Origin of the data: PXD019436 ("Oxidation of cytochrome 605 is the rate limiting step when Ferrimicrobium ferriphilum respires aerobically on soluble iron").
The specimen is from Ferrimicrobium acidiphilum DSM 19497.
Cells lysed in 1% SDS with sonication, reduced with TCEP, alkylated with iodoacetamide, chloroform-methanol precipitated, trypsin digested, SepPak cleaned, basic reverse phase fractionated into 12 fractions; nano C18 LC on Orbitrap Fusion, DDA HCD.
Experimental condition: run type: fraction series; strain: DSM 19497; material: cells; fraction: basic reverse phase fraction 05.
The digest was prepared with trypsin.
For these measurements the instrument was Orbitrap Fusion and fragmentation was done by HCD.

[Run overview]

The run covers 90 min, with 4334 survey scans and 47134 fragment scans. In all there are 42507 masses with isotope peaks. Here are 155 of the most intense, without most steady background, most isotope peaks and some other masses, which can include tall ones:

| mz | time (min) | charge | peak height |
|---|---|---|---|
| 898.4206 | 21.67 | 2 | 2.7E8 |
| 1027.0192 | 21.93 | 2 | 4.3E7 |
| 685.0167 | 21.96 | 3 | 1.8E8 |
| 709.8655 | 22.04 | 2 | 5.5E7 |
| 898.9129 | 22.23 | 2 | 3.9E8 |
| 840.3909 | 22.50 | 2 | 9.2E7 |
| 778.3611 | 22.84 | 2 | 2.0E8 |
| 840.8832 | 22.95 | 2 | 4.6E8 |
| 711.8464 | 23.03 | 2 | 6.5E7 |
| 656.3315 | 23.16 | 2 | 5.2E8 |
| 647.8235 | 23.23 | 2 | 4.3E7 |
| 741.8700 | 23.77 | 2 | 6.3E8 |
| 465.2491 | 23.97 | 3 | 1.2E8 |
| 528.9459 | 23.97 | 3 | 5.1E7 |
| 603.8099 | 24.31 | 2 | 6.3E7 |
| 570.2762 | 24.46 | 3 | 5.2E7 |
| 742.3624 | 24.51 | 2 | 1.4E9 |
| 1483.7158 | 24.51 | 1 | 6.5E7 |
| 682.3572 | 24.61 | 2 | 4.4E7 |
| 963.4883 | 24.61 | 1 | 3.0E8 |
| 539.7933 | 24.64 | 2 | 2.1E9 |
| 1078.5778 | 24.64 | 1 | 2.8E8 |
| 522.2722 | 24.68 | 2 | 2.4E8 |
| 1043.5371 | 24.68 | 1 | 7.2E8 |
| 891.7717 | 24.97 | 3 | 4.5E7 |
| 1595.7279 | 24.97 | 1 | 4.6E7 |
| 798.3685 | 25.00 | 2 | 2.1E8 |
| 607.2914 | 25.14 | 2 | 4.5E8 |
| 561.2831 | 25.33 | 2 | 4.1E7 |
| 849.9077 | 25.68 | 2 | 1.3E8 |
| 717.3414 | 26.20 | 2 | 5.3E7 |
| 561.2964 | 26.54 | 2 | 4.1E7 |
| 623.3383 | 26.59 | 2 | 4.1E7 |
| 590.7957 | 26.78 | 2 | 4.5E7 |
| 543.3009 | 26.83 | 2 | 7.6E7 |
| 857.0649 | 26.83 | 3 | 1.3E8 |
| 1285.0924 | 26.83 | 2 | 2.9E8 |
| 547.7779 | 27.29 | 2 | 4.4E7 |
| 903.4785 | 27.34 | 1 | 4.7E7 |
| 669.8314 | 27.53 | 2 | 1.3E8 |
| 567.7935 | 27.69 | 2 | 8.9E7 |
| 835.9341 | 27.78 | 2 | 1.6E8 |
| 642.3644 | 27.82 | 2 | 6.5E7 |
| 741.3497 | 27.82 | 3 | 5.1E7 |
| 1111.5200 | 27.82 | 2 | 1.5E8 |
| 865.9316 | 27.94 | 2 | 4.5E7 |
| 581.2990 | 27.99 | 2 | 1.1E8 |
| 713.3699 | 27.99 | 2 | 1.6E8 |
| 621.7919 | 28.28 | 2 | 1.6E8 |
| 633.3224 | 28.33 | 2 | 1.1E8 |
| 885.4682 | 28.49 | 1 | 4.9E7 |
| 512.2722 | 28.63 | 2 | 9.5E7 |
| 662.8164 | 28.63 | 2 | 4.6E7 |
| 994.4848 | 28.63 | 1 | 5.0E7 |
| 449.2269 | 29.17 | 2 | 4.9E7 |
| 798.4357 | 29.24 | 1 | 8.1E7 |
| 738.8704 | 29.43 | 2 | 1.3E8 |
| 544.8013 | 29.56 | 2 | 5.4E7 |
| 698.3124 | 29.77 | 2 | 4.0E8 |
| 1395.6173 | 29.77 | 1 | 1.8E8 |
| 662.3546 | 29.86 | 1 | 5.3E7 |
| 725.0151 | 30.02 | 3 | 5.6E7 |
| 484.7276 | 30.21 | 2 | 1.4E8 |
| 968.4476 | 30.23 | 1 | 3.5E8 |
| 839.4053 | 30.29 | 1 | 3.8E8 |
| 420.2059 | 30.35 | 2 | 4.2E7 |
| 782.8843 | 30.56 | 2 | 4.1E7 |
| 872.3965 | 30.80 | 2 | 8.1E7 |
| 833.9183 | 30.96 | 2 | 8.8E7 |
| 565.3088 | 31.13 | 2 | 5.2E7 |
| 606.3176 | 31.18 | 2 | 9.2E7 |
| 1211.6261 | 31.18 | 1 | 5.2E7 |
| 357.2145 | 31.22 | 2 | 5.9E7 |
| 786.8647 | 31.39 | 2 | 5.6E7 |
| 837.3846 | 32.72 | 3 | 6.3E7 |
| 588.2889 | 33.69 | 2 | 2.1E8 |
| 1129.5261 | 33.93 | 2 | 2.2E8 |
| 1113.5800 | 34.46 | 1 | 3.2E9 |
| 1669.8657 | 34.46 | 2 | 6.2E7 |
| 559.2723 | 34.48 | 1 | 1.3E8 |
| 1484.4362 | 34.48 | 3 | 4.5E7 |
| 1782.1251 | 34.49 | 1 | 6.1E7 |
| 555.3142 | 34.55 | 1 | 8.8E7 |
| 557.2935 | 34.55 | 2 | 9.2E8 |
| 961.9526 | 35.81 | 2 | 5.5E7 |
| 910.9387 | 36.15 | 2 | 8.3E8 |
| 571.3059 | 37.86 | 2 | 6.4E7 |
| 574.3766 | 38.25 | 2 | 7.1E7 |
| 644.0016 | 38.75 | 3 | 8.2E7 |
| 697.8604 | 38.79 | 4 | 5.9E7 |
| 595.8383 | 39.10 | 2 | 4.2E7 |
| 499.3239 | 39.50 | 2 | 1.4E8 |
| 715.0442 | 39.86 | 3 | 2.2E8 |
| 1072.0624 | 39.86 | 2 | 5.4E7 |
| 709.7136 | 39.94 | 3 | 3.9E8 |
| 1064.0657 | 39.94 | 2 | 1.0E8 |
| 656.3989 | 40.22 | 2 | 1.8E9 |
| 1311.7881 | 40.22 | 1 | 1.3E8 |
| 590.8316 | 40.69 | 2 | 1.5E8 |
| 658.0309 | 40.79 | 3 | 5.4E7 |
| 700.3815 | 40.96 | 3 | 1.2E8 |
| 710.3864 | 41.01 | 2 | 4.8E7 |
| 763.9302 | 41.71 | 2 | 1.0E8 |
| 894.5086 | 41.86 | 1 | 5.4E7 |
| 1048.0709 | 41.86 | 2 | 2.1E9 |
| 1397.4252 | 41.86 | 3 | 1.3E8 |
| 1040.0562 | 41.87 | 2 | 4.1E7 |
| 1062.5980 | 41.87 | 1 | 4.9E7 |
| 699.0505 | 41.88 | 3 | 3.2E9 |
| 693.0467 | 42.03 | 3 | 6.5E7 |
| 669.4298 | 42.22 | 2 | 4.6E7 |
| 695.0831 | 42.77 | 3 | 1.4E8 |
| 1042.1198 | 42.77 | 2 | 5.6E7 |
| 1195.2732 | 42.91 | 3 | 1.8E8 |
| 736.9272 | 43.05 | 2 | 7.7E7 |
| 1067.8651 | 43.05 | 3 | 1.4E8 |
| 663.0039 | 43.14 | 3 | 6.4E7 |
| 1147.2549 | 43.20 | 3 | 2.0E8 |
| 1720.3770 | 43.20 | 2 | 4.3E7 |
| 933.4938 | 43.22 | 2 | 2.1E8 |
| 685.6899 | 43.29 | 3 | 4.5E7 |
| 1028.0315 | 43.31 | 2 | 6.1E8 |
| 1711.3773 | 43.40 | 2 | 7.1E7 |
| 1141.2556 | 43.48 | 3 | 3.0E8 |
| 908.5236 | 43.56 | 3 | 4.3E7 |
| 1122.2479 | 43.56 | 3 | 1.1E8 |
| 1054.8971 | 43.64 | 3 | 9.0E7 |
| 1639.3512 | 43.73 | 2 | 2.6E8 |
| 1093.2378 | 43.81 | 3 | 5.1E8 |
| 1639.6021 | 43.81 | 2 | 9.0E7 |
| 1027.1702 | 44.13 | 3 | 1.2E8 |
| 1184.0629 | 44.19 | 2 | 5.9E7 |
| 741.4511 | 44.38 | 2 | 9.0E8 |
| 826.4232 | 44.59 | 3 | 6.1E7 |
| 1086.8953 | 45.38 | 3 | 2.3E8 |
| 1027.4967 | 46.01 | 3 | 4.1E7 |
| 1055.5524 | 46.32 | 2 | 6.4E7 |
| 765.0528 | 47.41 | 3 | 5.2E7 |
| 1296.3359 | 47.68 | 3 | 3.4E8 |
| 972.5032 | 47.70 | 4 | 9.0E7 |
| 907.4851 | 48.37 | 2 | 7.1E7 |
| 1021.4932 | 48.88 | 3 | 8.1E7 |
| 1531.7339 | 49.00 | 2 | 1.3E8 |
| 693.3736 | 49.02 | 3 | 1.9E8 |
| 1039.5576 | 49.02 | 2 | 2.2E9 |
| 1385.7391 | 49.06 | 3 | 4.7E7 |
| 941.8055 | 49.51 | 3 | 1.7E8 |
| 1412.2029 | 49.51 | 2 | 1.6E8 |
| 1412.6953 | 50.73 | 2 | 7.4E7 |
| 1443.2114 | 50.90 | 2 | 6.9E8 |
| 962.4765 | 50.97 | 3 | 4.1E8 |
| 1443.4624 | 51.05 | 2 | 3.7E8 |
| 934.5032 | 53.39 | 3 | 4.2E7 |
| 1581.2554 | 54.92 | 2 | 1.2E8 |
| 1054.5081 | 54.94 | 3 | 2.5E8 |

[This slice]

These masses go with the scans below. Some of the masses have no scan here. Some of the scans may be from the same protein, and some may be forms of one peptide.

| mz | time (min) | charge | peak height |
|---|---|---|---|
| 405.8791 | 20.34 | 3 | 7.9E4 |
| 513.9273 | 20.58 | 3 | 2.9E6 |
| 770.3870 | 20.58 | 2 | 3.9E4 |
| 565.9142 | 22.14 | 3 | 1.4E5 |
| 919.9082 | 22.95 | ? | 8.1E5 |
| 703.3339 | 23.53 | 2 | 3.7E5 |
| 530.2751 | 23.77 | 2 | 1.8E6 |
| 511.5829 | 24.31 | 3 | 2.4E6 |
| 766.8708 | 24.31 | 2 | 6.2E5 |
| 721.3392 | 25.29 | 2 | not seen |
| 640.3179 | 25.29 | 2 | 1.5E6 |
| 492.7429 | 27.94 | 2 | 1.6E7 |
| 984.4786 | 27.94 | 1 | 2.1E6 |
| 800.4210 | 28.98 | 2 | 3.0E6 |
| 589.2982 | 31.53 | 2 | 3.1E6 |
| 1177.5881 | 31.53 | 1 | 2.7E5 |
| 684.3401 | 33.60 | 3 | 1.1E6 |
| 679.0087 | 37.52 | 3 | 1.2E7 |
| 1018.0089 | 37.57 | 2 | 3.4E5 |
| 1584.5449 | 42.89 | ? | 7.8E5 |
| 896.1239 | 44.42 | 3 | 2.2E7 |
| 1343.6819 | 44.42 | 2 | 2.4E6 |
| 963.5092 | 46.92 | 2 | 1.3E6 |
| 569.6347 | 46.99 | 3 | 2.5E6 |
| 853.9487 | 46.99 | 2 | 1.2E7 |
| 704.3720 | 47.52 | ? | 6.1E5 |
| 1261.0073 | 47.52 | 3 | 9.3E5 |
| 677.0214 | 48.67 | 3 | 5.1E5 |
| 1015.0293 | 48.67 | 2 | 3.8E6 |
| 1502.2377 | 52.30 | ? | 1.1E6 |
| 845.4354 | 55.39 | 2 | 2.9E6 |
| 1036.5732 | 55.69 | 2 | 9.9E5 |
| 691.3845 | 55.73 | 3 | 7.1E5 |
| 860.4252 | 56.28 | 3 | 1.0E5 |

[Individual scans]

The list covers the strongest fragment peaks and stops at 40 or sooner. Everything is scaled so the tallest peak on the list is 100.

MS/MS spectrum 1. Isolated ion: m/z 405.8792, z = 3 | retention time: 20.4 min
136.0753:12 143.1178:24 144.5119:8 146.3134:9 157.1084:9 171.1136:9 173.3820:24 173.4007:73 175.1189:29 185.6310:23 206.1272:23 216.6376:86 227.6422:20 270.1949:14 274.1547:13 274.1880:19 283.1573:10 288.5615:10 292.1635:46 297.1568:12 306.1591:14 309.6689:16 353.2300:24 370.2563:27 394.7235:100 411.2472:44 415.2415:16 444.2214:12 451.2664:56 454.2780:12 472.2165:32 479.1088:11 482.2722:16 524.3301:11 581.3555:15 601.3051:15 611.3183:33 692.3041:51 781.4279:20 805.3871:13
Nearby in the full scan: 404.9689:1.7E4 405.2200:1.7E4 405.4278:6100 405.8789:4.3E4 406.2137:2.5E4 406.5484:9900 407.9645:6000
Leading candidate: ARDEYGLHVR, 99%
Peaks accounted for: b(6) at 692.3041, y(3) at 411.2472, b(4) at 472.2165, y(1) at 175.1189, y(3)++ at 206.1272, y(2) at 274.1880, y(5) at 581.3555, b(7) at 805.3871, imm Y at 136.0753, a(4) at 444.2214, y(4) at 524.3301, y(1)-H2O at 157.1084

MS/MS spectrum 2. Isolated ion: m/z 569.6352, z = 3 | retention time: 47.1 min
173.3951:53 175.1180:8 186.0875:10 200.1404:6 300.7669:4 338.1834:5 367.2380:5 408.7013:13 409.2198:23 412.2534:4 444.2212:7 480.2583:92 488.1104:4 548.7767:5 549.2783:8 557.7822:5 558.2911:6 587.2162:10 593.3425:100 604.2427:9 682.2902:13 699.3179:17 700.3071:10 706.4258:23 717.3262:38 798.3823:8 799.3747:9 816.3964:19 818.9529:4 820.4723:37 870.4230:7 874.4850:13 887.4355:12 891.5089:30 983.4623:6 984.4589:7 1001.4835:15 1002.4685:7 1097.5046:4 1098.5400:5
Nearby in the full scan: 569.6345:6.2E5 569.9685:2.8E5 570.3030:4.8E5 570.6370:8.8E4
Leading candidate: QQMDTLVANLLAAYR, 99%
Peaks accounted for: y(5) at 593.3425, y(4) at 480.2583, b(6) at 717.3262, y(7) at 820.4723, y(8) at 891.5089, y(3) at 409.2198, y(6) at 706.4258, b(7) at 816.3964, b(6)-H2O at 699.3179, b(9) at 1001.4835, y(8)-NH3 at 874.4850, b(8) at 887.4355, b(5)-NH3 at 587.2162, int AN at 186.0875, b(6)-NH3 at 700.3071, b(7)-NH3 at 799.3747, b(5) at 604.2427, b(7)-H2O at 798.3823, y(1) at 175.1180, b(9)-NH3 at 984.4589, b(9)-H2O at 983.4623, y(2) at 338.1834

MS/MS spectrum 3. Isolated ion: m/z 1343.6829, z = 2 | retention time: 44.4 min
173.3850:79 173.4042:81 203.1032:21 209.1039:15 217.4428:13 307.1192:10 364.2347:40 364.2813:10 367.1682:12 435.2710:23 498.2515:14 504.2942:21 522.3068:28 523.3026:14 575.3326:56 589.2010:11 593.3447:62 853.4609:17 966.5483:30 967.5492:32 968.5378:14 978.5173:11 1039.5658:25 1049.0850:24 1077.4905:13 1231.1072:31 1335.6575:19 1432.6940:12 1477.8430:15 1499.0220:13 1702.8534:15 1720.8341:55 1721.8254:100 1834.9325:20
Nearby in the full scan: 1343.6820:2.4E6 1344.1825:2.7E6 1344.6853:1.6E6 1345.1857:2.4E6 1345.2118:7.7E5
Leading candidate: IIHASAPYLPAAFVEENFAFYSTK, 90%
Peaks accounted for: y(15) isotope at 1721.8254, b(6) at 593.3447, b(6)-H2O at 575.3326, y(15) at 1720.8341, b(3) at 364.2347, b(9) isotope at 967.5492, b(9) at 966.5483, b(5) at 522.3068, b(4) at 435.2710, b(5)-H2O at 504.2942, b(8) at 853.4609

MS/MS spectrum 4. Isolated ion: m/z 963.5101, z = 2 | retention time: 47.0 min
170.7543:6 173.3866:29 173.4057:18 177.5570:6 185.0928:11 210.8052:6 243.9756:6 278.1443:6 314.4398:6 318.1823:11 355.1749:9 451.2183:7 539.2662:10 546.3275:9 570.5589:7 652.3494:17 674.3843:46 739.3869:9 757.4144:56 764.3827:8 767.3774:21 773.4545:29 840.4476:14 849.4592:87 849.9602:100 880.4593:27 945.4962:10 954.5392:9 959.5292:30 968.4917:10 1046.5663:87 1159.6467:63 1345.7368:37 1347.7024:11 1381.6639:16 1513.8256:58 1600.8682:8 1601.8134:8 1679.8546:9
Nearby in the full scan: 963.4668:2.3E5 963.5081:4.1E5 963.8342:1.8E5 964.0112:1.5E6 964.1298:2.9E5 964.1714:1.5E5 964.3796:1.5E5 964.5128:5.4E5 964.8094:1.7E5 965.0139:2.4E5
Leading candidate: LDPSPAWLSWVGAAQSLK, 99%
Peaks accounted for: y(16)++ isotope at 849.9602, y(10) at 1046.5663, y(16)++ at 849.4592, y(11) at 1159.6467, y(14) at 1513.8256, y(14)++ at 757.4144, y(7) at 674.3843, y(12) at 1345.7368, y(9) at 959.5292, y(8) at 773.4545, b(8) at 880.4593, b(7) at 767.3774, int PSPAWL at 652.3494, y(16)-H2O++ at 840.4476, int PS at 185.0928, int PSPAW at 539.2662, int PAW at 355.1749, y(5) at 546.3275, y(15) at 1600.8682

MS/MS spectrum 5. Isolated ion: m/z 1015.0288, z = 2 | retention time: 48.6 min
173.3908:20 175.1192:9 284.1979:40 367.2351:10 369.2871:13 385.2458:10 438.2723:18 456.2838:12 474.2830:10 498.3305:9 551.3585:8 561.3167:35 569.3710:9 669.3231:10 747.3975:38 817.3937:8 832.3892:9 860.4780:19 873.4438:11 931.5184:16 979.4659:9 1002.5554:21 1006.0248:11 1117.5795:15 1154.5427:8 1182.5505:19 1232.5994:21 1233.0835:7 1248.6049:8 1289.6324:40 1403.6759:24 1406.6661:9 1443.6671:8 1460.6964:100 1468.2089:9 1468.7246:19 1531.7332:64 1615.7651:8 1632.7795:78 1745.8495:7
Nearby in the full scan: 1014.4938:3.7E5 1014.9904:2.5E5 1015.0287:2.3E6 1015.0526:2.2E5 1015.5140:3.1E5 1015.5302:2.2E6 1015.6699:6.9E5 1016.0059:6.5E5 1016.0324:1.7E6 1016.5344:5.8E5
Leading candidate: LGIITAGNGDDAALWSWLR, 99%
Peaks accounted for: y(13) at 1460.6964, y(15) at 1632.7795, y(14) at 1531.7332, y(11) at 1289.6324, b(3) at 284.1979, y(5) at 747.3975, y(4) at 561.3167, y(12) at 1403.6759, y(10) at 1232.5994, y(8) at 1002.5554, y(6) at 860.4780, y(7) at 931.5184, y(9) at 1117.5795, parent-H2O++ at 1006.0248, y(16)++ at 873.4438, int GIIT at 385.2458, y(3) at 474.2830, b(6) at 569.3710, y(1) at 175.1192, b(5) at 498.3305, y(13)-NH3 at 1443.6671, b(6)-H2O at 551.3585, y(15)-NH3 at 1615.7651, y(16) at 1745.8495

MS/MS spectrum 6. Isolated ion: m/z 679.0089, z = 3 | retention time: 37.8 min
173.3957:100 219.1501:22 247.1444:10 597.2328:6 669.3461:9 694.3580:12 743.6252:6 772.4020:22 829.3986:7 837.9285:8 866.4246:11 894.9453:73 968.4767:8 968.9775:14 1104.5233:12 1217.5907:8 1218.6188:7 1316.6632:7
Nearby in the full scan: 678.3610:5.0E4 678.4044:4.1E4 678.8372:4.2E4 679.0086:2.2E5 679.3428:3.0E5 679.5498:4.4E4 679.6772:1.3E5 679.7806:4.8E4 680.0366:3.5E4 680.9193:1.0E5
Leading candidate: VFGGMGVAVLSTSHGLMTDR, 99%
Peaks accounted for: y(18)++ at 894.9453, a(2) at 219.1501, y(15)++ at 772.4020, y(19)++ isotope at 968.9775, y(13)++ at 694.3580, y(10) at 1104.5233, y(17)++ at 866.4246, b(2) at 247.1444, y(19)++ at 968.4767, y(11) at 1217.5907, y(16)++ at 837.9285, y(12) at 1316.6632, y(7) at 829.3986

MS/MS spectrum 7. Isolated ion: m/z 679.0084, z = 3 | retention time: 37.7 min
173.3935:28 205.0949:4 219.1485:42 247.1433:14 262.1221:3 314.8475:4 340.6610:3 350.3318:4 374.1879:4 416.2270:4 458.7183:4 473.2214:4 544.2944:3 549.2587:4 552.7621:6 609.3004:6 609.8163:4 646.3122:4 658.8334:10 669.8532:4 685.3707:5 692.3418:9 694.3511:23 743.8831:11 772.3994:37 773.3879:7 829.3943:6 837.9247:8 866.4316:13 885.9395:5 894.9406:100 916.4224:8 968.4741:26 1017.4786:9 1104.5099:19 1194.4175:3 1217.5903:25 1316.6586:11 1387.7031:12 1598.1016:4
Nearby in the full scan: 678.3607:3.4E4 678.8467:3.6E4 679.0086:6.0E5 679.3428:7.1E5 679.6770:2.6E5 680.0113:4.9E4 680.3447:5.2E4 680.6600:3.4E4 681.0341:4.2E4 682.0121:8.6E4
The same precursor as scan 6 and at about the same time. Shared peaks include that scan's y(11), y(12), y(13)++, y(15)++, y(16)++, y(17)++, y(18)++ and y(19)++.
Leading candidate: VFGGMGVAVLSTSHGLMTDR, 99%
Peaks accounted for: y(18)++ at 894.9406, a(2) at 219.1485, y(15)++ at 772.3994, y(19)++ at 968.4741, y(11) at 1217.5903, y(13)++ at 694.3511, y(10) at 1104.5099, b(2) at 247.1433, y(17)++ at 866.4316, y(13) at 1387.7031, y(12) at 1316.6586, y(14)++ at 743.8831, y(12)++ at 658.8334, y(6) at 692.3418, y(9) at 1017.4786, y(8) at 916.4224, y(16)++ at 837.9247, y(7) at 829.3943, y(11)++ at 609.3004, y(10)++ at 552.7621, y(18)-H2O++ at 885.9395, b(6) at 549.2587, int FG at 205.0949, y(8)++ at 458.7183

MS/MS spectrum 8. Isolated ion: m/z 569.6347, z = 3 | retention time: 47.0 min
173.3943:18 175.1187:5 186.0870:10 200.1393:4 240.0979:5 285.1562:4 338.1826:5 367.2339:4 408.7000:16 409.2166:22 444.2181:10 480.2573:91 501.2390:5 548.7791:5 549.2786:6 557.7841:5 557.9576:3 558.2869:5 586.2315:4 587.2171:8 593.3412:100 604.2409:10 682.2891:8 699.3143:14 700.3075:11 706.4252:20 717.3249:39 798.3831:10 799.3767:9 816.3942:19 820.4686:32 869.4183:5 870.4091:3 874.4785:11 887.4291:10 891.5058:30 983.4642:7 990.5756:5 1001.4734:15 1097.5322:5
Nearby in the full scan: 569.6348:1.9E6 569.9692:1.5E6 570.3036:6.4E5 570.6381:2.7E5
The same precursor as scan 2 and at about the same time. Recurring here: that scan's y(1), y(2), y(3), y(4), y(5), y(6), y(7) and y(8).
Leading candidate: QQMDTLVANLLAAYR, 99%
Peaks accounted for: y(5) at 593.3412, y(4) at 480.2573, b(6) at 717.3249, y(7) at 820.4686, y(8) at 891.5058, y(3) at 409.2166, y(6) at 706.4252, b(7) at 816.3942, b(9) at 1001.4734, b(6)-H2O at 699.3143, y(8)-NH3 at 874.4785, int AN at 186.0870, b(7)-H2O at 798.3831, b(8) at 887.4291, b(5) at 604.2409, b(5)-NH3 at 587.2171, b(9)-H2O at 983.4642, y(9) at 990.5756, b(10)-NH3 at 1097.5322, y(1) at 175.1187, y(2) at 338.1826, b(2)-NH3 at 240.0979, b(8)-H2O at 869.4183, b(5)-H2O at 586.2315, int VAN at 285.1562, b(8)-NH3 at 870.4091

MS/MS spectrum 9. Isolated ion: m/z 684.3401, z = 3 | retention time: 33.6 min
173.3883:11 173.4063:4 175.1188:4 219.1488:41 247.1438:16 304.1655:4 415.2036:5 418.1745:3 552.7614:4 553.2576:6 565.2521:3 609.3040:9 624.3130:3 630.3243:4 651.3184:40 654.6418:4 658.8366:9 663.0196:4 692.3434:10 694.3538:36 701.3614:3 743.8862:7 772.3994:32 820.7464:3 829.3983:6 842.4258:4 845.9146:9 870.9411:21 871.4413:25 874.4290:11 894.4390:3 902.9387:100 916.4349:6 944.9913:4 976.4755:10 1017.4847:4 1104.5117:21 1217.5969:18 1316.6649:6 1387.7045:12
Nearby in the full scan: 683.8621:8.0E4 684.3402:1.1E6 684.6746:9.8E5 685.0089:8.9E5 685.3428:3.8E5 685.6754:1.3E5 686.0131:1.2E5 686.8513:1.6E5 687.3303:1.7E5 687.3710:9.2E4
Relative to scan 6, the neutral mass is about 15.99 Da heavier. The peaks in common include that scan's b(2), y(7), y(10), y(11), y(12), y(13)++ and y(15)++. Shifted by that mass, divided by the ion's charge: scan 6's y(16)++ to 845.9146, y(17)++ to 874.4290, y(18)++ to 902.9387, y(19)++ to 976.4755.
Leading candidate: VFGGM(+15.99)GVAVLSTSHGLMTDR, 99%
Peaks accounted for: y(18)++ at 902.9387, a(2) at 219.1488, y(19)+++ at 651.3184, y(13)++ at 694.3538, y(15)++ at 772.3994, y(18)-CH4SO++ isotope at 871.4413, y(18)-CH4SO++ at 870.9411, y(10) at 1104.5117, y(11) at 1217.5969, b(2) at 247.1438, y(13) at 1387.7045, y(17)++ at 874.4290, y(6) at 692.3434, y(19)++ at 976.4755, y(12)++ at 658.8366, y(11)++ at 609.3040, y(16)++ at 845.9146, y(14)++ at 743.8862, y(8) at 916.4349, y(7) at 829.3983, y(12) at 1316.6649, y(7)++ at 415.2036, y(9) at 1017.4847, y(10)++ at 552.7614, b(3) at 304.1655, y(1) at 175.1188, y(17)-CH4SO++ at 842.4258, b(6) at 565.2521

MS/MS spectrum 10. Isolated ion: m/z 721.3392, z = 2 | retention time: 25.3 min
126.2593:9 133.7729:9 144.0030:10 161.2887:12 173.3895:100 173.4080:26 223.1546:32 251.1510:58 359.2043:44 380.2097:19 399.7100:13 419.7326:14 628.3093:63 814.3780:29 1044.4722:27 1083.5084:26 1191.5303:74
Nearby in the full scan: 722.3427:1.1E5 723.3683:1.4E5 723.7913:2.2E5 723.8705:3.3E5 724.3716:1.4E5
Leading candidate: HLFVDSDPGDPSR, 90%
Peaks accounted for: y(11) at 1191.5303, y(6) at 628.3093, b(2) at 251.1510, y(3) at 359.2043, a(2) at 223.1546, b(7) at 814.3780, y(10) at 1044.4722, b(3)-H2O at 380.2097

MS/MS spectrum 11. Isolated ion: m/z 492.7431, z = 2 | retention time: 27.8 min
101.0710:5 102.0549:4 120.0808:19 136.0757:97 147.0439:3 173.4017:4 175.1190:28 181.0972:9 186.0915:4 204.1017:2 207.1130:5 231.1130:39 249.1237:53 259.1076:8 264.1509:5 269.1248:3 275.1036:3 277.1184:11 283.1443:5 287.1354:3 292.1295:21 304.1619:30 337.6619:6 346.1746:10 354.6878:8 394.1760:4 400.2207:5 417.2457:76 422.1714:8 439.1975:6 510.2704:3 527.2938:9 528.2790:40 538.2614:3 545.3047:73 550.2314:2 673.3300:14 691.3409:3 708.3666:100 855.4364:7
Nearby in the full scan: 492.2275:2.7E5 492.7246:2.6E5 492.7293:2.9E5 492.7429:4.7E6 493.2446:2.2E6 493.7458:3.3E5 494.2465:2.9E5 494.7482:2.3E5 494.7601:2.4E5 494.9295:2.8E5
Leading candidate: EFYQLER, 99%
Peaks accounted for: y(5) at 708.3666, imm Y at 136.0757, y(3) at 417.2457, y(4) at 545.3047, a(2) at 249.1237, y(4)-NH3 at 528.2790, y(2) at 304.1619, y(1) at 175.1190, int YQ at 292.1295, imm F at 120.0808, b(2) at 277.1184, y(5)-NH3++ at 346.1746, y(4)-H2O at 527.2938, b(3)-H2O at 422.1714, b(2)-H2O at 259.1076, y(5)++ at 354.6878, y(6) at 855.4364, int FYQ at 439.1975, imm Q at 101.0710, y(4)-H2O++ at 264.1509, y(3)-NH3 at 400.2207, a(1) at 102.0549, y(5)-NH3 at 691.3409, y(2)-NH3 at 287.1354, b(4)-H2O at 550.2314

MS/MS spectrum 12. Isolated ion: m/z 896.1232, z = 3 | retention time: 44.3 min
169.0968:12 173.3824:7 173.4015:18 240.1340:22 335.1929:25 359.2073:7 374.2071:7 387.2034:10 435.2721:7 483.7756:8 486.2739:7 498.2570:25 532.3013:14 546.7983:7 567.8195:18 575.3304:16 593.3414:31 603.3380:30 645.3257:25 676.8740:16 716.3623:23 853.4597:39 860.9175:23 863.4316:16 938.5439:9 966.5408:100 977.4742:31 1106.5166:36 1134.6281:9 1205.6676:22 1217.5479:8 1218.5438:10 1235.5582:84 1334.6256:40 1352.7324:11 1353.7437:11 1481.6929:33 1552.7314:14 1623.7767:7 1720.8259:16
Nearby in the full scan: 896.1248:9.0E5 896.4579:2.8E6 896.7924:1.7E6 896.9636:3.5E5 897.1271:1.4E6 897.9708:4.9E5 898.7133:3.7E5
The same neutral mass as scan 3, at another charge and at about the same time. Shared peaks include that scan's b(4), b(6), b(8), b(9) and y(15).
Leading candidate: IIHASAPYLPAAFVEENFAFYSTK, 99%
Peaks accounted for: b(9) at 966.5408, y(10) at 1235.5582, y(11) at 1334.6256, b(8) at 853.4597, y(9) at 1106.5166, y(12) at 1481.6929, b(6) at 593.3414, y(8) at 977.4742, b(12)++ at 603.3380, y(4) at 498.2570, y(5) at 645.3257, y(3) at 335.1929, y(6) at 716.3623, y(15)++ at 860.9175, int PAA at 240.1340, b(12) at 1205.6676, b(11)++ at 567.8195, y(7) at 863.4316, y(15) at 1720.8259, b(6)-H2O at 575.3304, b(13)++ at 676.8740, b(10)++ at 532.3013, y(13) at 1552.7314, int AP at 169.0968, b(13) isotope at 1353.7437, b(13) at 1352.7324, y(10)-NH3 at 1218.5438, int PAAF at 387.2034, b(11) at 1134.6281, a(9) at 938.5439, y(10)-H2O at 1217.5479, b(9)++ at 483.7756, y(14) at 1623.7767, b(4) at 435.2721, int PYL at 374.2071, int PAAFV at 486.2739

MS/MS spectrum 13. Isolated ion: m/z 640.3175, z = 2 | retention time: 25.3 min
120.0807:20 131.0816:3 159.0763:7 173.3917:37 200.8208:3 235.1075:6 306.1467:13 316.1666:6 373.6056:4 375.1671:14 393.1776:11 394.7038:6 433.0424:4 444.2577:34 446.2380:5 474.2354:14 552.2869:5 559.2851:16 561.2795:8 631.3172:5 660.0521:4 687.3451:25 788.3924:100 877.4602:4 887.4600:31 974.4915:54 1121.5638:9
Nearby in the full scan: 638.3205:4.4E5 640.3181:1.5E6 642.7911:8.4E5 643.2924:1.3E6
Leading candidate: SAFSVTQDPATR, 99%
Peaks accounted for: y(7) at 788.3924, y(9) at 974.4915, y(4) at 444.2577, y(8) at 887.4600, y(6) at 687.3451, imm F at 120.0807, y(5) at 559.2851, b(4)-H2O at 375.1671, b(5)-H2O at 474.2354, b(3) at 306.1467, b(4) at 393.1776, y(10) at 1121.5638, y(10)++ at 561.2795, b(2) at 159.0763, y(7)++ at 394.7038, int FS at 235.1075, parent-H2O++ at 631.3172, a(2) at 131.0816

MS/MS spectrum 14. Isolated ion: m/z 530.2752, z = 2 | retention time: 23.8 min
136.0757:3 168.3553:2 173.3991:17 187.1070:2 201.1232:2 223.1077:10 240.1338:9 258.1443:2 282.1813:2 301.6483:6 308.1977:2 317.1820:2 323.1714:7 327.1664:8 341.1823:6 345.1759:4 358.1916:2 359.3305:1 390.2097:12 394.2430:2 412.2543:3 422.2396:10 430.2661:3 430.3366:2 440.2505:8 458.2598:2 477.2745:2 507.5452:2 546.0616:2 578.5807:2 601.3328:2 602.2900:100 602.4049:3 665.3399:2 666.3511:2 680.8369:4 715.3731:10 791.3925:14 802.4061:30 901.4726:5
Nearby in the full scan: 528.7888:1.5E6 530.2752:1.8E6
Leading candidate: GTVSLPN(+0.98)GTGR, 98%
Peaks accounted for: y(6) at 602.2900, y(8) at 802.4061, y(4) at 390.2097, y(7) at 715.3731, b(3)-H2O at 240.1338, b(4)-H2O at 327.1664, b(5)-H2O at 440.2505, y(6)++ at 301.6483, y(9) at 901.4726, b(4) at 345.1759, a(5) at 430.2661, y(7)++ at 358.1916, int VS at 187.1070, int TV at 201.1232, b(3) at 258.1443, a(4) at 317.1820, b(5) at 458.2598

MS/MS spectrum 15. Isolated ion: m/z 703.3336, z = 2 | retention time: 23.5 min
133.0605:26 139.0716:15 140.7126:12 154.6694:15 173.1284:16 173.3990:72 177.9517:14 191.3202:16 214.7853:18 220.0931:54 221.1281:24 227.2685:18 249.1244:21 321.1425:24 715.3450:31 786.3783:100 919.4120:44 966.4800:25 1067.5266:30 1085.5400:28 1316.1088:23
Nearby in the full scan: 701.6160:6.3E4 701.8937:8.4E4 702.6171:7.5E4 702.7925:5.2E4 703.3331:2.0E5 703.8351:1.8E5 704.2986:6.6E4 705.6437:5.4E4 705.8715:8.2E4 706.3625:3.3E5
Leading candidate: TFITHDAPTTTSN, 99%
Peaks accounted for: b(7) at 786.3783, y(2) at 220.0931, b(6) at 715.3450, b(10)-H2O at 1067.5266, b(10) at 1085.5400, y(1) at 133.0605, b(9)-H2O at 966.4800, a(2) at 221.1281, y(3) at 321.1425, b(2) at 249.1244

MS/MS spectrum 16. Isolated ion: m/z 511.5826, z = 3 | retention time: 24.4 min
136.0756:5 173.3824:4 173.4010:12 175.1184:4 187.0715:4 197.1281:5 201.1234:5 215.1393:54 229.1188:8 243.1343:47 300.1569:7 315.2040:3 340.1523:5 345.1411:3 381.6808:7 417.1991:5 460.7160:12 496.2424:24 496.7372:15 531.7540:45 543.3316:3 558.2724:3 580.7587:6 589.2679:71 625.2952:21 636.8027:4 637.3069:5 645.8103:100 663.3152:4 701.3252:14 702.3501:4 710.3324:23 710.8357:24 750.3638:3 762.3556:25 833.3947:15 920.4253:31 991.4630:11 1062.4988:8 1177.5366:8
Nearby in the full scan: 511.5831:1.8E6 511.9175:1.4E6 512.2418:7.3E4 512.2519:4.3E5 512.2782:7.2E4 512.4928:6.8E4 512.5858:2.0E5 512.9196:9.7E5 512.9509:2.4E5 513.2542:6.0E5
Leading candidate: LEIDAASAHQ(+0.98)GYTR, 95%
Peaks accounted for: y(12)++ at 645.8103, y(11)++ at 589.2679, a(2) at 215.1393, b(2) at 243.1343, y(10)++ at 531.7540, y(8) at 920.4253, y(6) at 762.3556, y(13)++ isotope at 710.8357, y(13)++ at 710.3324, y(5) at 625.2952, y(7) at 833.3947, y(13)-H2O++ at 701.3252, y(8)++ at 460.7160, y(9) at 991.4630, int ID at 229.1188, y(11) at 1177.5366, y(10) at 1062.4988, y(6)++ at 381.6808, int IDA at 300.1569, y(11)-NH3++ at 580.7587, imm Y at 136.0756, y(7)++ at 417.1991, int ID-CO at 201.1234, y(12)-H2O++ isotope at 637.3069, y(1) at 175.1184, int DA at 187.0715, y(12)-H2O++ at 636.8027, int DAAS at 345.1411

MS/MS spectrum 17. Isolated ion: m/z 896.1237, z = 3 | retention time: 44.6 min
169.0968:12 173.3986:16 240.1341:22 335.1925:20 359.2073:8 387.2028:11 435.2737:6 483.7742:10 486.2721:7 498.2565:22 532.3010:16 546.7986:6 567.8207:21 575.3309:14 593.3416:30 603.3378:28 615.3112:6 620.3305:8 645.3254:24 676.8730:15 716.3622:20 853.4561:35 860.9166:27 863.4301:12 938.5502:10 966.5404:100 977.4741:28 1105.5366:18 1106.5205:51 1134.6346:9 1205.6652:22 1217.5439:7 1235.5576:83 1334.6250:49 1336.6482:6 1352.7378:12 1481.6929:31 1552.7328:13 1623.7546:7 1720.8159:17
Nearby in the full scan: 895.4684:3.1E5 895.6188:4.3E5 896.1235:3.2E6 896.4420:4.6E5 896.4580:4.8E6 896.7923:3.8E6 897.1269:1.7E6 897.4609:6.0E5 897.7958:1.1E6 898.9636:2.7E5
The same precursor as scan 12 and at about the same time. The peaks in common include scan 12's y(8), y(9), y(10), y(11), y(12), y(13), y(15) and y(15)++.
Leading candidate: IIHASAPYLPAAFVEENFAFYSTK, 99%
Peaks accounted for: b(9) at 966.5404, y(10) at 1235.5576, y(9) at 1106.5205, y(11) at 1334.6250, b(8) at 853.4561, y(12) at 1481.6929, b(6) at 593.3416, b(12)++ at 603.3378, y(8) at 977.4741, y(15)++ at 860.9166, y(5) at 645.3254, b(12) at 1205.6652, y(4) at 498.2565, int PAA at 240.1341, b(11)++ at 567.8207, y(6) at 716.3622, y(3) at 335.1925, y(15) at 1720.8159, b(10)++ at 532.3010, b(13)++ at 676.8730, b(6)-H2O at 575.3309, y(13) at 1552.7328, b(13) at 1352.7378, y(7) at 863.4301, int AP at 169.0968, int PAAF at 387.2028, a(9) at 938.5502, b(9)++ at 483.7742, b(11) at 1134.6346, y(10)-H2O at 1217.5439, int PAAFV at 486.2721, b(4) at 435.2737, int PAAFVE at 615.3112

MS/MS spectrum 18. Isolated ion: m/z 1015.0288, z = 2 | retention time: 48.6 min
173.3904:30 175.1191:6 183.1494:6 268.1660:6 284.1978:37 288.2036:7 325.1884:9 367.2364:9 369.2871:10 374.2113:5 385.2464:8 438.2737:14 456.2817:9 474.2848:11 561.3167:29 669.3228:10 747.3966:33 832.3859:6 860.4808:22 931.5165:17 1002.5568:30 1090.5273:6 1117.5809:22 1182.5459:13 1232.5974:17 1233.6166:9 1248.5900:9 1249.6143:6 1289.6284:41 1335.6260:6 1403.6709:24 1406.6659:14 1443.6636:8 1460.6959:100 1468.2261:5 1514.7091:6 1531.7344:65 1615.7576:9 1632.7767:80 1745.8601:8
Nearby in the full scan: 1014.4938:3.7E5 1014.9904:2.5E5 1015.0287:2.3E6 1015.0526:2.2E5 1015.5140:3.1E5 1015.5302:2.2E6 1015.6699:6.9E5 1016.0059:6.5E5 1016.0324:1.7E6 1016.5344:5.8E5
The same precursor as scan 5 and at about the same time. Shared peaks include scan 5's y(9), y(10), y(11), y(12), y(13), y(14), y(15) and y(16).
Leading candidate: LGIITAGNGDDAALWSWLR, 99%
Peaks accounted for: y(13) at 1460.6959, y(15) at 1632.7767, y(14) at 1531.7344, y(11) at 1289.6284, b(3) at 284.1978, y(5) at 747.3966, y(8) at 1002.5568, y(4) at 561.3167, y(12) at 1403.6709, y(9) at 1117.5809, y(6) at 860.4808, y(7) at 931.5165, y(10) at 1232.5974, y(3) at 474.2848, y(15)-NH3 at 1615.7576, y(13)-NH3 at 1443.6636, y(16) at 1745.8601, int GIIT at 385.2464, y(2) at 288.2036, y(1) at 175.1191, y(14)-NH3 at 1514.7091

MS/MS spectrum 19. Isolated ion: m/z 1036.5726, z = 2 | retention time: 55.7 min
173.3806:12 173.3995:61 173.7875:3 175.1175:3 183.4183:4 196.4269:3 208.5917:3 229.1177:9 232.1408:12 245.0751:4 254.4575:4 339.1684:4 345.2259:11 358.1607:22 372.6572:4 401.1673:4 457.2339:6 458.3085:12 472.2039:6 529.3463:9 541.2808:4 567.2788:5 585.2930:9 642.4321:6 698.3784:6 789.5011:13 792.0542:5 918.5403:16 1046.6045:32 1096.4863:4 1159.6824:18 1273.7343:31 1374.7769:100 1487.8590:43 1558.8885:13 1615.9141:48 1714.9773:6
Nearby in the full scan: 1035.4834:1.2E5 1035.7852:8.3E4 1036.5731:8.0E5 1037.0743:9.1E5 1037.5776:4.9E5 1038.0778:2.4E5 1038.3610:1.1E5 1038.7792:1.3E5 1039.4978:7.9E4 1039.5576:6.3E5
Leading candidate: LDEVGAITNLQEFLALLGR, 99%
Peaks accounted for: y(12) at 1374.7769, y(15) at 1615.9141, y(13) at 1487.8590, y(9) at 1046.6045, y(11) at 1273.7343, b(3) at 358.1607, y(10) at 1159.6824, y(8) at 918.5403, y(14) at 1558.8885, y(7) at 789.5011, y(2) at 232.1408, y(4) at 458.3085, y(3) at 345.2259, b(6) at 585.2930, b(2) at 229.1177, y(5) at 529.3463, b(4) at 457.2339, y(6) at 642.4321, y(16) at 1714.9773, b(7) at 698.3784, b(6)-H2O at 567.2788, int DEVG at 401.1673, int DE at 245.0751, y(1) at 175.1175

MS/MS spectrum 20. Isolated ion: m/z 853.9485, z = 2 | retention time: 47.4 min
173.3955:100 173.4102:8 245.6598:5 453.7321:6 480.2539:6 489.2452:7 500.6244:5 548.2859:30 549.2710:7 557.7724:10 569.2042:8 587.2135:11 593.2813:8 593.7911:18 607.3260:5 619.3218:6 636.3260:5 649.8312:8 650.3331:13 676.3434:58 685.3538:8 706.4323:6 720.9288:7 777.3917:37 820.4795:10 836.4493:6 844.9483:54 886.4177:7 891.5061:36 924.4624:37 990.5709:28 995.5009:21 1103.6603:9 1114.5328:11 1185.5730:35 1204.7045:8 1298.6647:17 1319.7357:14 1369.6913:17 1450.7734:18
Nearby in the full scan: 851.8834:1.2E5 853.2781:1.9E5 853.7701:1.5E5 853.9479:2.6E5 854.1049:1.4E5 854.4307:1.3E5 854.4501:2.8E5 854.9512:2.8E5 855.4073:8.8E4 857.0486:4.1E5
Same neutral mass as scan 8, in a different charge state and at about the same time. Recurring here: that scan's y(4), y(6), y(7), y(8) and y(9).
Leading candidate: QQMDTLVANLLAAYR, 99%
Peaks accounted for: parent-H2O++ at 844.9483, y(8) at 891.5061, y(9) at 990.5709, y(13) at 1450.7734, b(12) at 1298.6647, b(13) at 1369.6913, y(12) at 1319.7357, b(5)-NH3 at 587.2135, y(7) at 820.4795, y(10) at 1103.6603, y(11) at 1204.7045, y(6) at 706.4323, y(4) at 480.2539

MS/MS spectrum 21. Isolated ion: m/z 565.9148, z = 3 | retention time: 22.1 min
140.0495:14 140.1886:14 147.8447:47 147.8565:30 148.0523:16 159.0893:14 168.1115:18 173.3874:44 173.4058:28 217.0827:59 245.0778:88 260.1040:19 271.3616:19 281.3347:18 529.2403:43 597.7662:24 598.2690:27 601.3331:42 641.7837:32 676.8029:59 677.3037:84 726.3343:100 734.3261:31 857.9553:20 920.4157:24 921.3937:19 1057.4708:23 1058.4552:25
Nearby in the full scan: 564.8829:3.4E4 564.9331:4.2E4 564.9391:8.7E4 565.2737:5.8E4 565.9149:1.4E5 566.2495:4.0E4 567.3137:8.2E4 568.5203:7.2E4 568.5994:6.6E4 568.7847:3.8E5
Leading candidate: DEVASHHWDNVAC(+57.02)R, 90%
Peaks accounted for: y(12)++ at 726.3343, b(2) at 245.0778, y(11)++ isotope at 677.3037, a(2) at 217.0827, y(11)++ at 676.8029, y(8)++ at 529.2403, y(6) at 734.3261, y(9)++ isotope at 598.2690, y(9)++ at 597.7662, y(7) at 920.4157, y(8) at 1057.4708, imm W at 159.0893

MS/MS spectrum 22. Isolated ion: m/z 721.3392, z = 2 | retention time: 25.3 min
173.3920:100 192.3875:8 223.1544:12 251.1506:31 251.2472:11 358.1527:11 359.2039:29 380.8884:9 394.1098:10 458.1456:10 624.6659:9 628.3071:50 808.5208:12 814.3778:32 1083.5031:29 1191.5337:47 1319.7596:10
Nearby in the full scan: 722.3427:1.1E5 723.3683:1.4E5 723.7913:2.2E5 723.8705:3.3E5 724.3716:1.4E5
Same precursor as scan 10 and at about the same time. Shared peaks include that scan's b(2), b(7), y(3), y(6) and y(11).
Leading candidate: HLFVDSDPGDPSR, 85% / something else, 15%
Peaks accounted for: y(6) at 628.3071, y(11) at 1191.5337, b(7) at 814.3778, b(2) at 251.1506, y(3) at 359.2039, a(2) at 223.1544

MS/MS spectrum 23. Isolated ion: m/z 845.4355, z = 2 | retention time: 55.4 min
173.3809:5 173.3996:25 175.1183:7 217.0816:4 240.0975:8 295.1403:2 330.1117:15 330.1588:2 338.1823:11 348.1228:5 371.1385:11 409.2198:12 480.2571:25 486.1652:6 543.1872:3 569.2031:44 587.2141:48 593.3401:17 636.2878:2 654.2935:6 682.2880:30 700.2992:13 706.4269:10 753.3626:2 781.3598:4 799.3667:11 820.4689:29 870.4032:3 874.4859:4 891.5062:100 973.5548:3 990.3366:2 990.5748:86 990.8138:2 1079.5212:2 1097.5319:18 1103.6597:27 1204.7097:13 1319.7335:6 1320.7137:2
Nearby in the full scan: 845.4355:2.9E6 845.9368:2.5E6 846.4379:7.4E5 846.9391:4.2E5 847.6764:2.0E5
Compared with scan 8, this peptide measures about 17.03 Da lighter. The peaks in common include that scan's y(2), y(3), y(4), y(5), y(6), y(7), y(8) and y(9). Moved by the same mass: scan 8's b(5) to 587.2141, b(6) to 700.2992, b(7) to 799.3667, b(8) to 870.4032.
Leading candidate: (-17.03)-QQMDTLVANLLAAYR, 99%
Peaks accounted for: y(8) at 891.5062, y(9) at 990.5748, b(5) at 587.2141, b(5)-H2O at 569.2031, b(6)-H2O at 682.2880, y(7) at 820.4689, y(10) at 1103.6597, y(4) at 480.2571, b(10) at 1097.5319, y(5) at 593.3401, int MDT-H2O at 330.1117, b(6) at 700.2992, y(11) at 1204.7097, y(3) at 409.2198, b(3) at 371.1385, y(2) at 338.1823, b(7) at 799.3667, y(6) at 706.4269, b(2) at 240.0975, y(1) at 175.1183, y(12) at 1319.7335, b(4) at 486.1652, int MDT at 348.1228, int DT at 217.0816, y(8)-NH3 at 874.4859, b(7)-H2O at 781.3598, b(8) at 870.4032, y(9)-NH3 at 973.5548, b(10)-H2O at 1079.5212

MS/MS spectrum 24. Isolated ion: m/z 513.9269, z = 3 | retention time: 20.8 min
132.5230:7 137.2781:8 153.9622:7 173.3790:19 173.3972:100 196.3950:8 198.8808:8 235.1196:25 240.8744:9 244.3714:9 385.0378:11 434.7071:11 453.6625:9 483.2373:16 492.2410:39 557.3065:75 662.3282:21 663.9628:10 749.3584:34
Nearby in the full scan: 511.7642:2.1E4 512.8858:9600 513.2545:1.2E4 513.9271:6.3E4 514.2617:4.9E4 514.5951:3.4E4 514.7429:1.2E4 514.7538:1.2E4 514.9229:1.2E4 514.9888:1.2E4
Leading candidate: RLATDPHSPNEFR, 90%
Peaks accounted for: b(5) at 557.3065, y(8)++ at 492.2410, y(6) at 749.3584, int PH at 235.1196, y(5) at 662.3282, y(8)-H2O++ at 483.2373, y(7)-H2O++ at 434.7071

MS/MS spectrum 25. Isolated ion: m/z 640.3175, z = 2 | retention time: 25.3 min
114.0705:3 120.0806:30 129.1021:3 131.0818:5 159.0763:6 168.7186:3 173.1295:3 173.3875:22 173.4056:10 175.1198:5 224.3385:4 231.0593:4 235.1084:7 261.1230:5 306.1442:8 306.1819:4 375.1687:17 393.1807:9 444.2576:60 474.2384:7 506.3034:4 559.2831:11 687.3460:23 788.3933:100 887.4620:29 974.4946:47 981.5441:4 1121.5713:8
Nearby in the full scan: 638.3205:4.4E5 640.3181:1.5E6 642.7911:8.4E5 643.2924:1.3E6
The same precursor as scan 13 and at about the same time. The peaks in common include scan 13's b(4), y(4), y(5), y(6), y(7), y(8), y(9) and y(10).
Leading candidate: SAFSVTQDPATR, 99%
Peaks accounted for: y(7) at 788.3933, y(4) at 444.2576, y(9) at 974.4946, imm F at 120.0806, y(8) at 887.4620, y(6) at 687.3460, b(4)-H2O at 375.1687, y(5) at 559.2831, b(4) at 393.1807, b(3) at 306.1442, y(10) at 1121.5713, b(5)-H2O at 474.2384, int FS at 235.1084, b(2) at 159.0763, y(1) at 175.1198, a(2) at 131.0818

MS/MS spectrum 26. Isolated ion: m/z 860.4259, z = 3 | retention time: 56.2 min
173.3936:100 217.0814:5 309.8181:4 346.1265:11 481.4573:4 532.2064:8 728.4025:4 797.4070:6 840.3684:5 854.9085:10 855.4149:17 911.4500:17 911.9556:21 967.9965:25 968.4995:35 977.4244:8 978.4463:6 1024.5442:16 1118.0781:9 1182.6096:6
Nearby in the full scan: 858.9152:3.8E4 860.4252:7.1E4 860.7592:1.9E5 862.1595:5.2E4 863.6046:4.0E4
Leading candidate: SEEWILLDFGSLIVHC(+57.02)FSAEAR, 90%
Peaks accounted for: y(17)++ isotope at 968.4995, y(17)++ at 967.9965, y(16)++ isotope at 911.9556, y(15)++ isotope at 855.4149, y(16)++ at 911.4500, y(18)++ at 1024.5442, b(3) at 346.1265, y(15)++ at 854.9085, y(8) at 977.4244, b(4) at 532.2064, y(14)++ at 797.4070, y(7) at 840.3684, b(2) at 217.0814

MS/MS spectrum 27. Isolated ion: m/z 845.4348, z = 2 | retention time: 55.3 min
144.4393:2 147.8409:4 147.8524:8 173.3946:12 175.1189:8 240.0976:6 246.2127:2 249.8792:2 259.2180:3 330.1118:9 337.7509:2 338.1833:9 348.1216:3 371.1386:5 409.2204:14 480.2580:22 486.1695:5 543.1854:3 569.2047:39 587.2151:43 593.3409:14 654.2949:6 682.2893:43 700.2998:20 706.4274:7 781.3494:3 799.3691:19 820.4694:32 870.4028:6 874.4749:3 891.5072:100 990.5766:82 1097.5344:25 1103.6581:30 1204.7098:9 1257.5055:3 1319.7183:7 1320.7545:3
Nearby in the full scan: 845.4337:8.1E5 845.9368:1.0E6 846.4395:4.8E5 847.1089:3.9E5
Same precursor as scan 23 and at about the same time. Shared peaks include scan 23's y(4), y(5), y(6), y(7), y(8), y(9), y(10) and y(11).
Leading candidate: (-17.03)-QQMDTLVANLLAAYR, 99%
Peaks accounted for: y(8) at 891.5072, y(9) at 990.5766, b(6)-H2O at 682.2893, b(5) at 587.2151, b(5)-H2O at 569.2047, y(7) at 820.4694, y(10) at 1103.6581, b(10) at 1097.5344, y(4) at 480.2580, b(6) at 700.2998, b(7) at 799.3691, y(3) at 409.2204, y(5) at 593.3409, y(2) at 338.1833, y(11) at 1204.7098, int MDT-H2O at 330.1118, y(1) at 175.1189, y(6) at 706.4274, b(8) at 870.4028, b(2) at 240.0976, b(4) at 486.1695, b(3) at 371.1386, int MDT at 348.1216, y(8)-NH3 at 874.4749

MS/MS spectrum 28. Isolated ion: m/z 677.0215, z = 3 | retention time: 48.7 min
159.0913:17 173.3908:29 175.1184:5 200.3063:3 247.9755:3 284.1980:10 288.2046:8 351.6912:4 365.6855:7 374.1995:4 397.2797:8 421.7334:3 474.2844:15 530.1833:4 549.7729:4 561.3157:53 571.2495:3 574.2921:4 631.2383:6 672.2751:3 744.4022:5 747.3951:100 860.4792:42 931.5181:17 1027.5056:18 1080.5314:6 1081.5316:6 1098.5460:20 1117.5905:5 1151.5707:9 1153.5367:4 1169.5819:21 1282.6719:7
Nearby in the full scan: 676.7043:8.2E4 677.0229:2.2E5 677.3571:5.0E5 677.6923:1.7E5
Same neutral mass as scan 5, in a different charge state and at about the same time. Recurring here: that scan's b(3), y(1), y(3), y(4), y(5), y(6), y(7) and y(9).
Leading candidate: LGIITAGNGDDAALWSWLR, 99%
Peaks accounted for: y(5) at 747.3951, y(4) at 561.3157, y(6) at 860.4792, b(13) at 1169.5819, b(12) at 1098.5460, b(11) at 1027.5056, imm W at 159.0913, y(7) at 931.5181, y(3) at 474.2844, b(3) at 284.1980, b(13)-H2O at 1151.5707, y(2) at 288.2046, b(4) at 397.2797, b(14) at 1282.6719, y(5)-NH3++ at 365.6855, b(12)-NH3 at 1081.5316, b(12)-H2O at 1080.5314, y(9) at 1117.5905, y(1) at 175.1184, y(5)++ at 374.1995, y(6)-H2O++ at 421.7334

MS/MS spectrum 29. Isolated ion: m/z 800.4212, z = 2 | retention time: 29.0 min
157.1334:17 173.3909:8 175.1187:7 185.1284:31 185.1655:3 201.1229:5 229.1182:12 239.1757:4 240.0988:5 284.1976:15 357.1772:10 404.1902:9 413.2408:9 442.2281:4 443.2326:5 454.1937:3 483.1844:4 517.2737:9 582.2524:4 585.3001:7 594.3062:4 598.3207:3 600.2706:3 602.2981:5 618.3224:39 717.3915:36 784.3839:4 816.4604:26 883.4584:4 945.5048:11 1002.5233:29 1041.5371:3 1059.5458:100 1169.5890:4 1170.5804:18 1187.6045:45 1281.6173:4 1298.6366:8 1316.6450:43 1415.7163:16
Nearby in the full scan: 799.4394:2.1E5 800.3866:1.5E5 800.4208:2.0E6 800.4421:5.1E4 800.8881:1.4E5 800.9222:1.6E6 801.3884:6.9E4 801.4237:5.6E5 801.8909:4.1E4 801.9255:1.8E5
Leading candidate: AIVEQGGEVVTLNDR, 99%
Peaks accounted for: y(10) at 1059.5458, y(11) at 1187.6045, y(12) at 1316.6450, y(5) at 618.3224, y(6) at 717.3915, b(2) at 185.1284, y(9) at 1002.5233, y(7) at 816.4604, y(11)-NH3 at 1170.5804, a(2) at 157.1334, y(13) at 1415.7163, b(3) at 284.1976, int VE at 229.1182, y(8) at 945.5048, int VEQ at 357.1772, b(4) at 413.2408, y(3) at 404.1902, y(4) at 517.2737, y(12)-H2O at 1298.6366, y(11)-H2O++ at 585.3001, y(1) at 175.1187, int VT at 201.1229, y(11)-H2O at 1169.5890, b(8) at 784.3839, b(9) at 883.4584, y(11)++ at 594.3062, b(6) at 598.3207, y(10)-H2O at 1041.5371

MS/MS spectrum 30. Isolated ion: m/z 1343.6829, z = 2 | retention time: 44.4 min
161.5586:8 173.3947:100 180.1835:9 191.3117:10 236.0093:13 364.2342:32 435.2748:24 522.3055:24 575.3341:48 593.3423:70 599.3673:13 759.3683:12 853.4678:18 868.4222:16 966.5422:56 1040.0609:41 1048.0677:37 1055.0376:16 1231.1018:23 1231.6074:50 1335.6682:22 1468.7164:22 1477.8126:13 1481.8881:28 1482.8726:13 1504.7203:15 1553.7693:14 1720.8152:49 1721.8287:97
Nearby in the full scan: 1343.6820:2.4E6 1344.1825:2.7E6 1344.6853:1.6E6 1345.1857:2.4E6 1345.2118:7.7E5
The same precursor as scan 3 and at about the same time. Recurring here: scan 3's b(3), b(4), b(5), b(6), b(8), b(9) and y(15).
Leading candidate: IIHASAPYLPAAFVEENFAFYSTK, 90%
Peaks accounted for: y(15) isotope at 1721.8287, b(6) at 593.3423, b(9) at 966.5422, y(15) at 1720.8152, b(6)-H2O at 575.3341, b(3) at 364.2342, b(4) at 435.2748, b(5) at 522.3055, b(8) at 853.4678

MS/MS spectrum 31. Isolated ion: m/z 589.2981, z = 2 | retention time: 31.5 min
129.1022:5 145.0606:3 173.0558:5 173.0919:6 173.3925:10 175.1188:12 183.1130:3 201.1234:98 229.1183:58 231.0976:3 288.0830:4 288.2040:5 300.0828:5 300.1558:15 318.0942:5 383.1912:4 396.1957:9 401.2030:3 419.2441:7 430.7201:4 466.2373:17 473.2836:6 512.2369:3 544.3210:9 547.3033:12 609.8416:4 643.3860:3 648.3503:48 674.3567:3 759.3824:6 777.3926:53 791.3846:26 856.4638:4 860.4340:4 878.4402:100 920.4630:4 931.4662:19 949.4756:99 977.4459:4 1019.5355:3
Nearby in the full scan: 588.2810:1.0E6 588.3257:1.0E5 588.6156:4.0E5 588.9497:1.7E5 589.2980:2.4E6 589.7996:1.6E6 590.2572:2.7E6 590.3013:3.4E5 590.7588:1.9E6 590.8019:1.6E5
Leading candidate: DLATETQMLR, 99%
Peaks accounted for: y(7) at 878.4402, y(8) at 949.4756, a(2) at 201.1234, b(2) at 229.1183, y(6) at 777.3926, y(5) at 648.3503, y(8)-H2O at 931.4662, y(8)-H2O++ at 466.2373, b(3) at 300.1558, y(4) at 547.3033, y(1) at 175.1188, y(3) at 419.2441, y(6)-H2O at 759.3824, int AT at 173.0919, y(2) at 288.2040, y(7)-H2O at 860.4340, b(4)-H2O at 383.1912, y(7)-H2O++ at 430.7201, int TE at 231.0976, b(5)-H2O at 512.2369, b(4) at 401.2030
Another precursor seems to contribute: DGDEEAKVEM(+15.99)VAANLR [z=3] - b(2) at 173.0558, b(3) at 288.0830, y(4) at 473.2836, y(5) at 544.3210, y(6) at 643.3860

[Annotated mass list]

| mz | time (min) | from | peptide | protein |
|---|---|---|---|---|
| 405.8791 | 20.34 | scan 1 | ARDEYGLHVR | rsfS |
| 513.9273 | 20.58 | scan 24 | RLATDPHSPNEFR | pepO |
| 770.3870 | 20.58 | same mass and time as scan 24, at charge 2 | RLATDPHSPNEFR | pepO |
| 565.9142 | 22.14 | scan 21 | DEVASHHWDNVAC(+57.02)R | pepO |
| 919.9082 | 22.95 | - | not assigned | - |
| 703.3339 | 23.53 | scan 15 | TFITHDAPTTTSN | sufD |
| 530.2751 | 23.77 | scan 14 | GTVSLPN(+0.98)GTGR | rplA |
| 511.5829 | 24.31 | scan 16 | LEIDAASAHQ(+0.98)GYTR | sufD |
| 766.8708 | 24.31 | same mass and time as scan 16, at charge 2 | LEIDAASAHQ(+0.98)GYTR | sufD |
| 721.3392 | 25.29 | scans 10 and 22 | HLFVDSDPGDPSR | pepO |
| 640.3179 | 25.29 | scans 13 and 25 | SAFSVTQDPATR | N-glycosyltransferase (A0A0D8FY92) |
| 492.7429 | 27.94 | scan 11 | EFYQLER | rsfS |
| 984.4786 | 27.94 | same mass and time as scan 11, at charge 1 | EFYQLER | rsfS |
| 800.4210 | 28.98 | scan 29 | AIVEQGGEVVTLNDR | menD |
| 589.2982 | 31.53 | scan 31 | DLATETQMLR | N-glycosyltransferase (A0A0D8FY92) |
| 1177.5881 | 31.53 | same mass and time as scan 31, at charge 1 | DLATETQMLR | N-glycosyltransferase (A0A0D8FY92) |
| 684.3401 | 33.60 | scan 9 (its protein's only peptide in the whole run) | VFGGM(+15.99)GVAVLSTSHGLMTDR | rpsH (rests on one peptide) |
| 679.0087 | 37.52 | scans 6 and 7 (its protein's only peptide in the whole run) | VFGGMGVAVLSTSHGLMTDR | rpsH (rests on one peptide) |
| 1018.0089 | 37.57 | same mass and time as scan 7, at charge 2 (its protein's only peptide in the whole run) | VFGGMGVAVLSTSHGLMTDR | rpsH (rests on one peptide) |
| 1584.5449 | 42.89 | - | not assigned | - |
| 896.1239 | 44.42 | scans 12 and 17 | IIHASAPYLPAAFVEENFAFYSTK | pepO |
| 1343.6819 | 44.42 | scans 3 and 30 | IIHASAPYLPAAFVEENFAFYSTK | pepO |
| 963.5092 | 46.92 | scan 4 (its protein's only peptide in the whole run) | LDPSPAWLSWVGAAQSLK | csd2 (rests on one peptide) |
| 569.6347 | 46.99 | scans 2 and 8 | QQMDTLVANLLAAYR | pepO |
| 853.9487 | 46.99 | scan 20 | QQMDTLVANLLAAYR | pepO |
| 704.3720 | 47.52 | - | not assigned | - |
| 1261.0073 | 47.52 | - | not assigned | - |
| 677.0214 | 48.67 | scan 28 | LGIITAGNGDDAALWSWLR | sufD |
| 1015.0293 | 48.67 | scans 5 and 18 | LGIITAGNGDDAALWSWLR | sufD |
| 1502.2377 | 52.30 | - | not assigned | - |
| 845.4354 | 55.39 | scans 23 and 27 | (-17.03)-QQMDTLVANLLAAYR | pepO |
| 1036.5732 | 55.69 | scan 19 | LDEVGAITNLQEFLALLGR | pepO |
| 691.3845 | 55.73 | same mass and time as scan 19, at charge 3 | LDEVGAITNLQEFLALLGR | pepO |
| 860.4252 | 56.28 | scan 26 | SEEWILLDFGSLIVHC(+57.02)FSAEAR | rsfS |

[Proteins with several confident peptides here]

- Scans 1, 11 and 26: 3 peptides of Ribosomal silencing factor RsfS (rsfS, A0A0D8FYF7). These scans cover residues 88-97 and 103-131 of its 149 residues.
- Scans 2, 3, 8, 10, 12, 17, 19, 20, 21, 22, 23, 24, 27 and 30: 6 peptides of Neutral endopeptidase (pepO, A0A0D8FS07). These scans cover residues 101-119, 130-142, 200-213, 288-311, 352-366 and 609-621 of its 655 residues.
- Scans 5, 15, 16, 18 and 28: 3 peptides of FeS cluster assembly protein SufD (sufD, A0A0D8FYZ7). These scans cover residues 137-155, 220-233 and 265-277 of its 399 residues.
- Scans 13, 25 and 31: 2 peptides of N-glycosyltransferase (FEAC_09540, A0A0D8FY92). These scans cover residues 416-425 and 484-495 of its 1240 residues.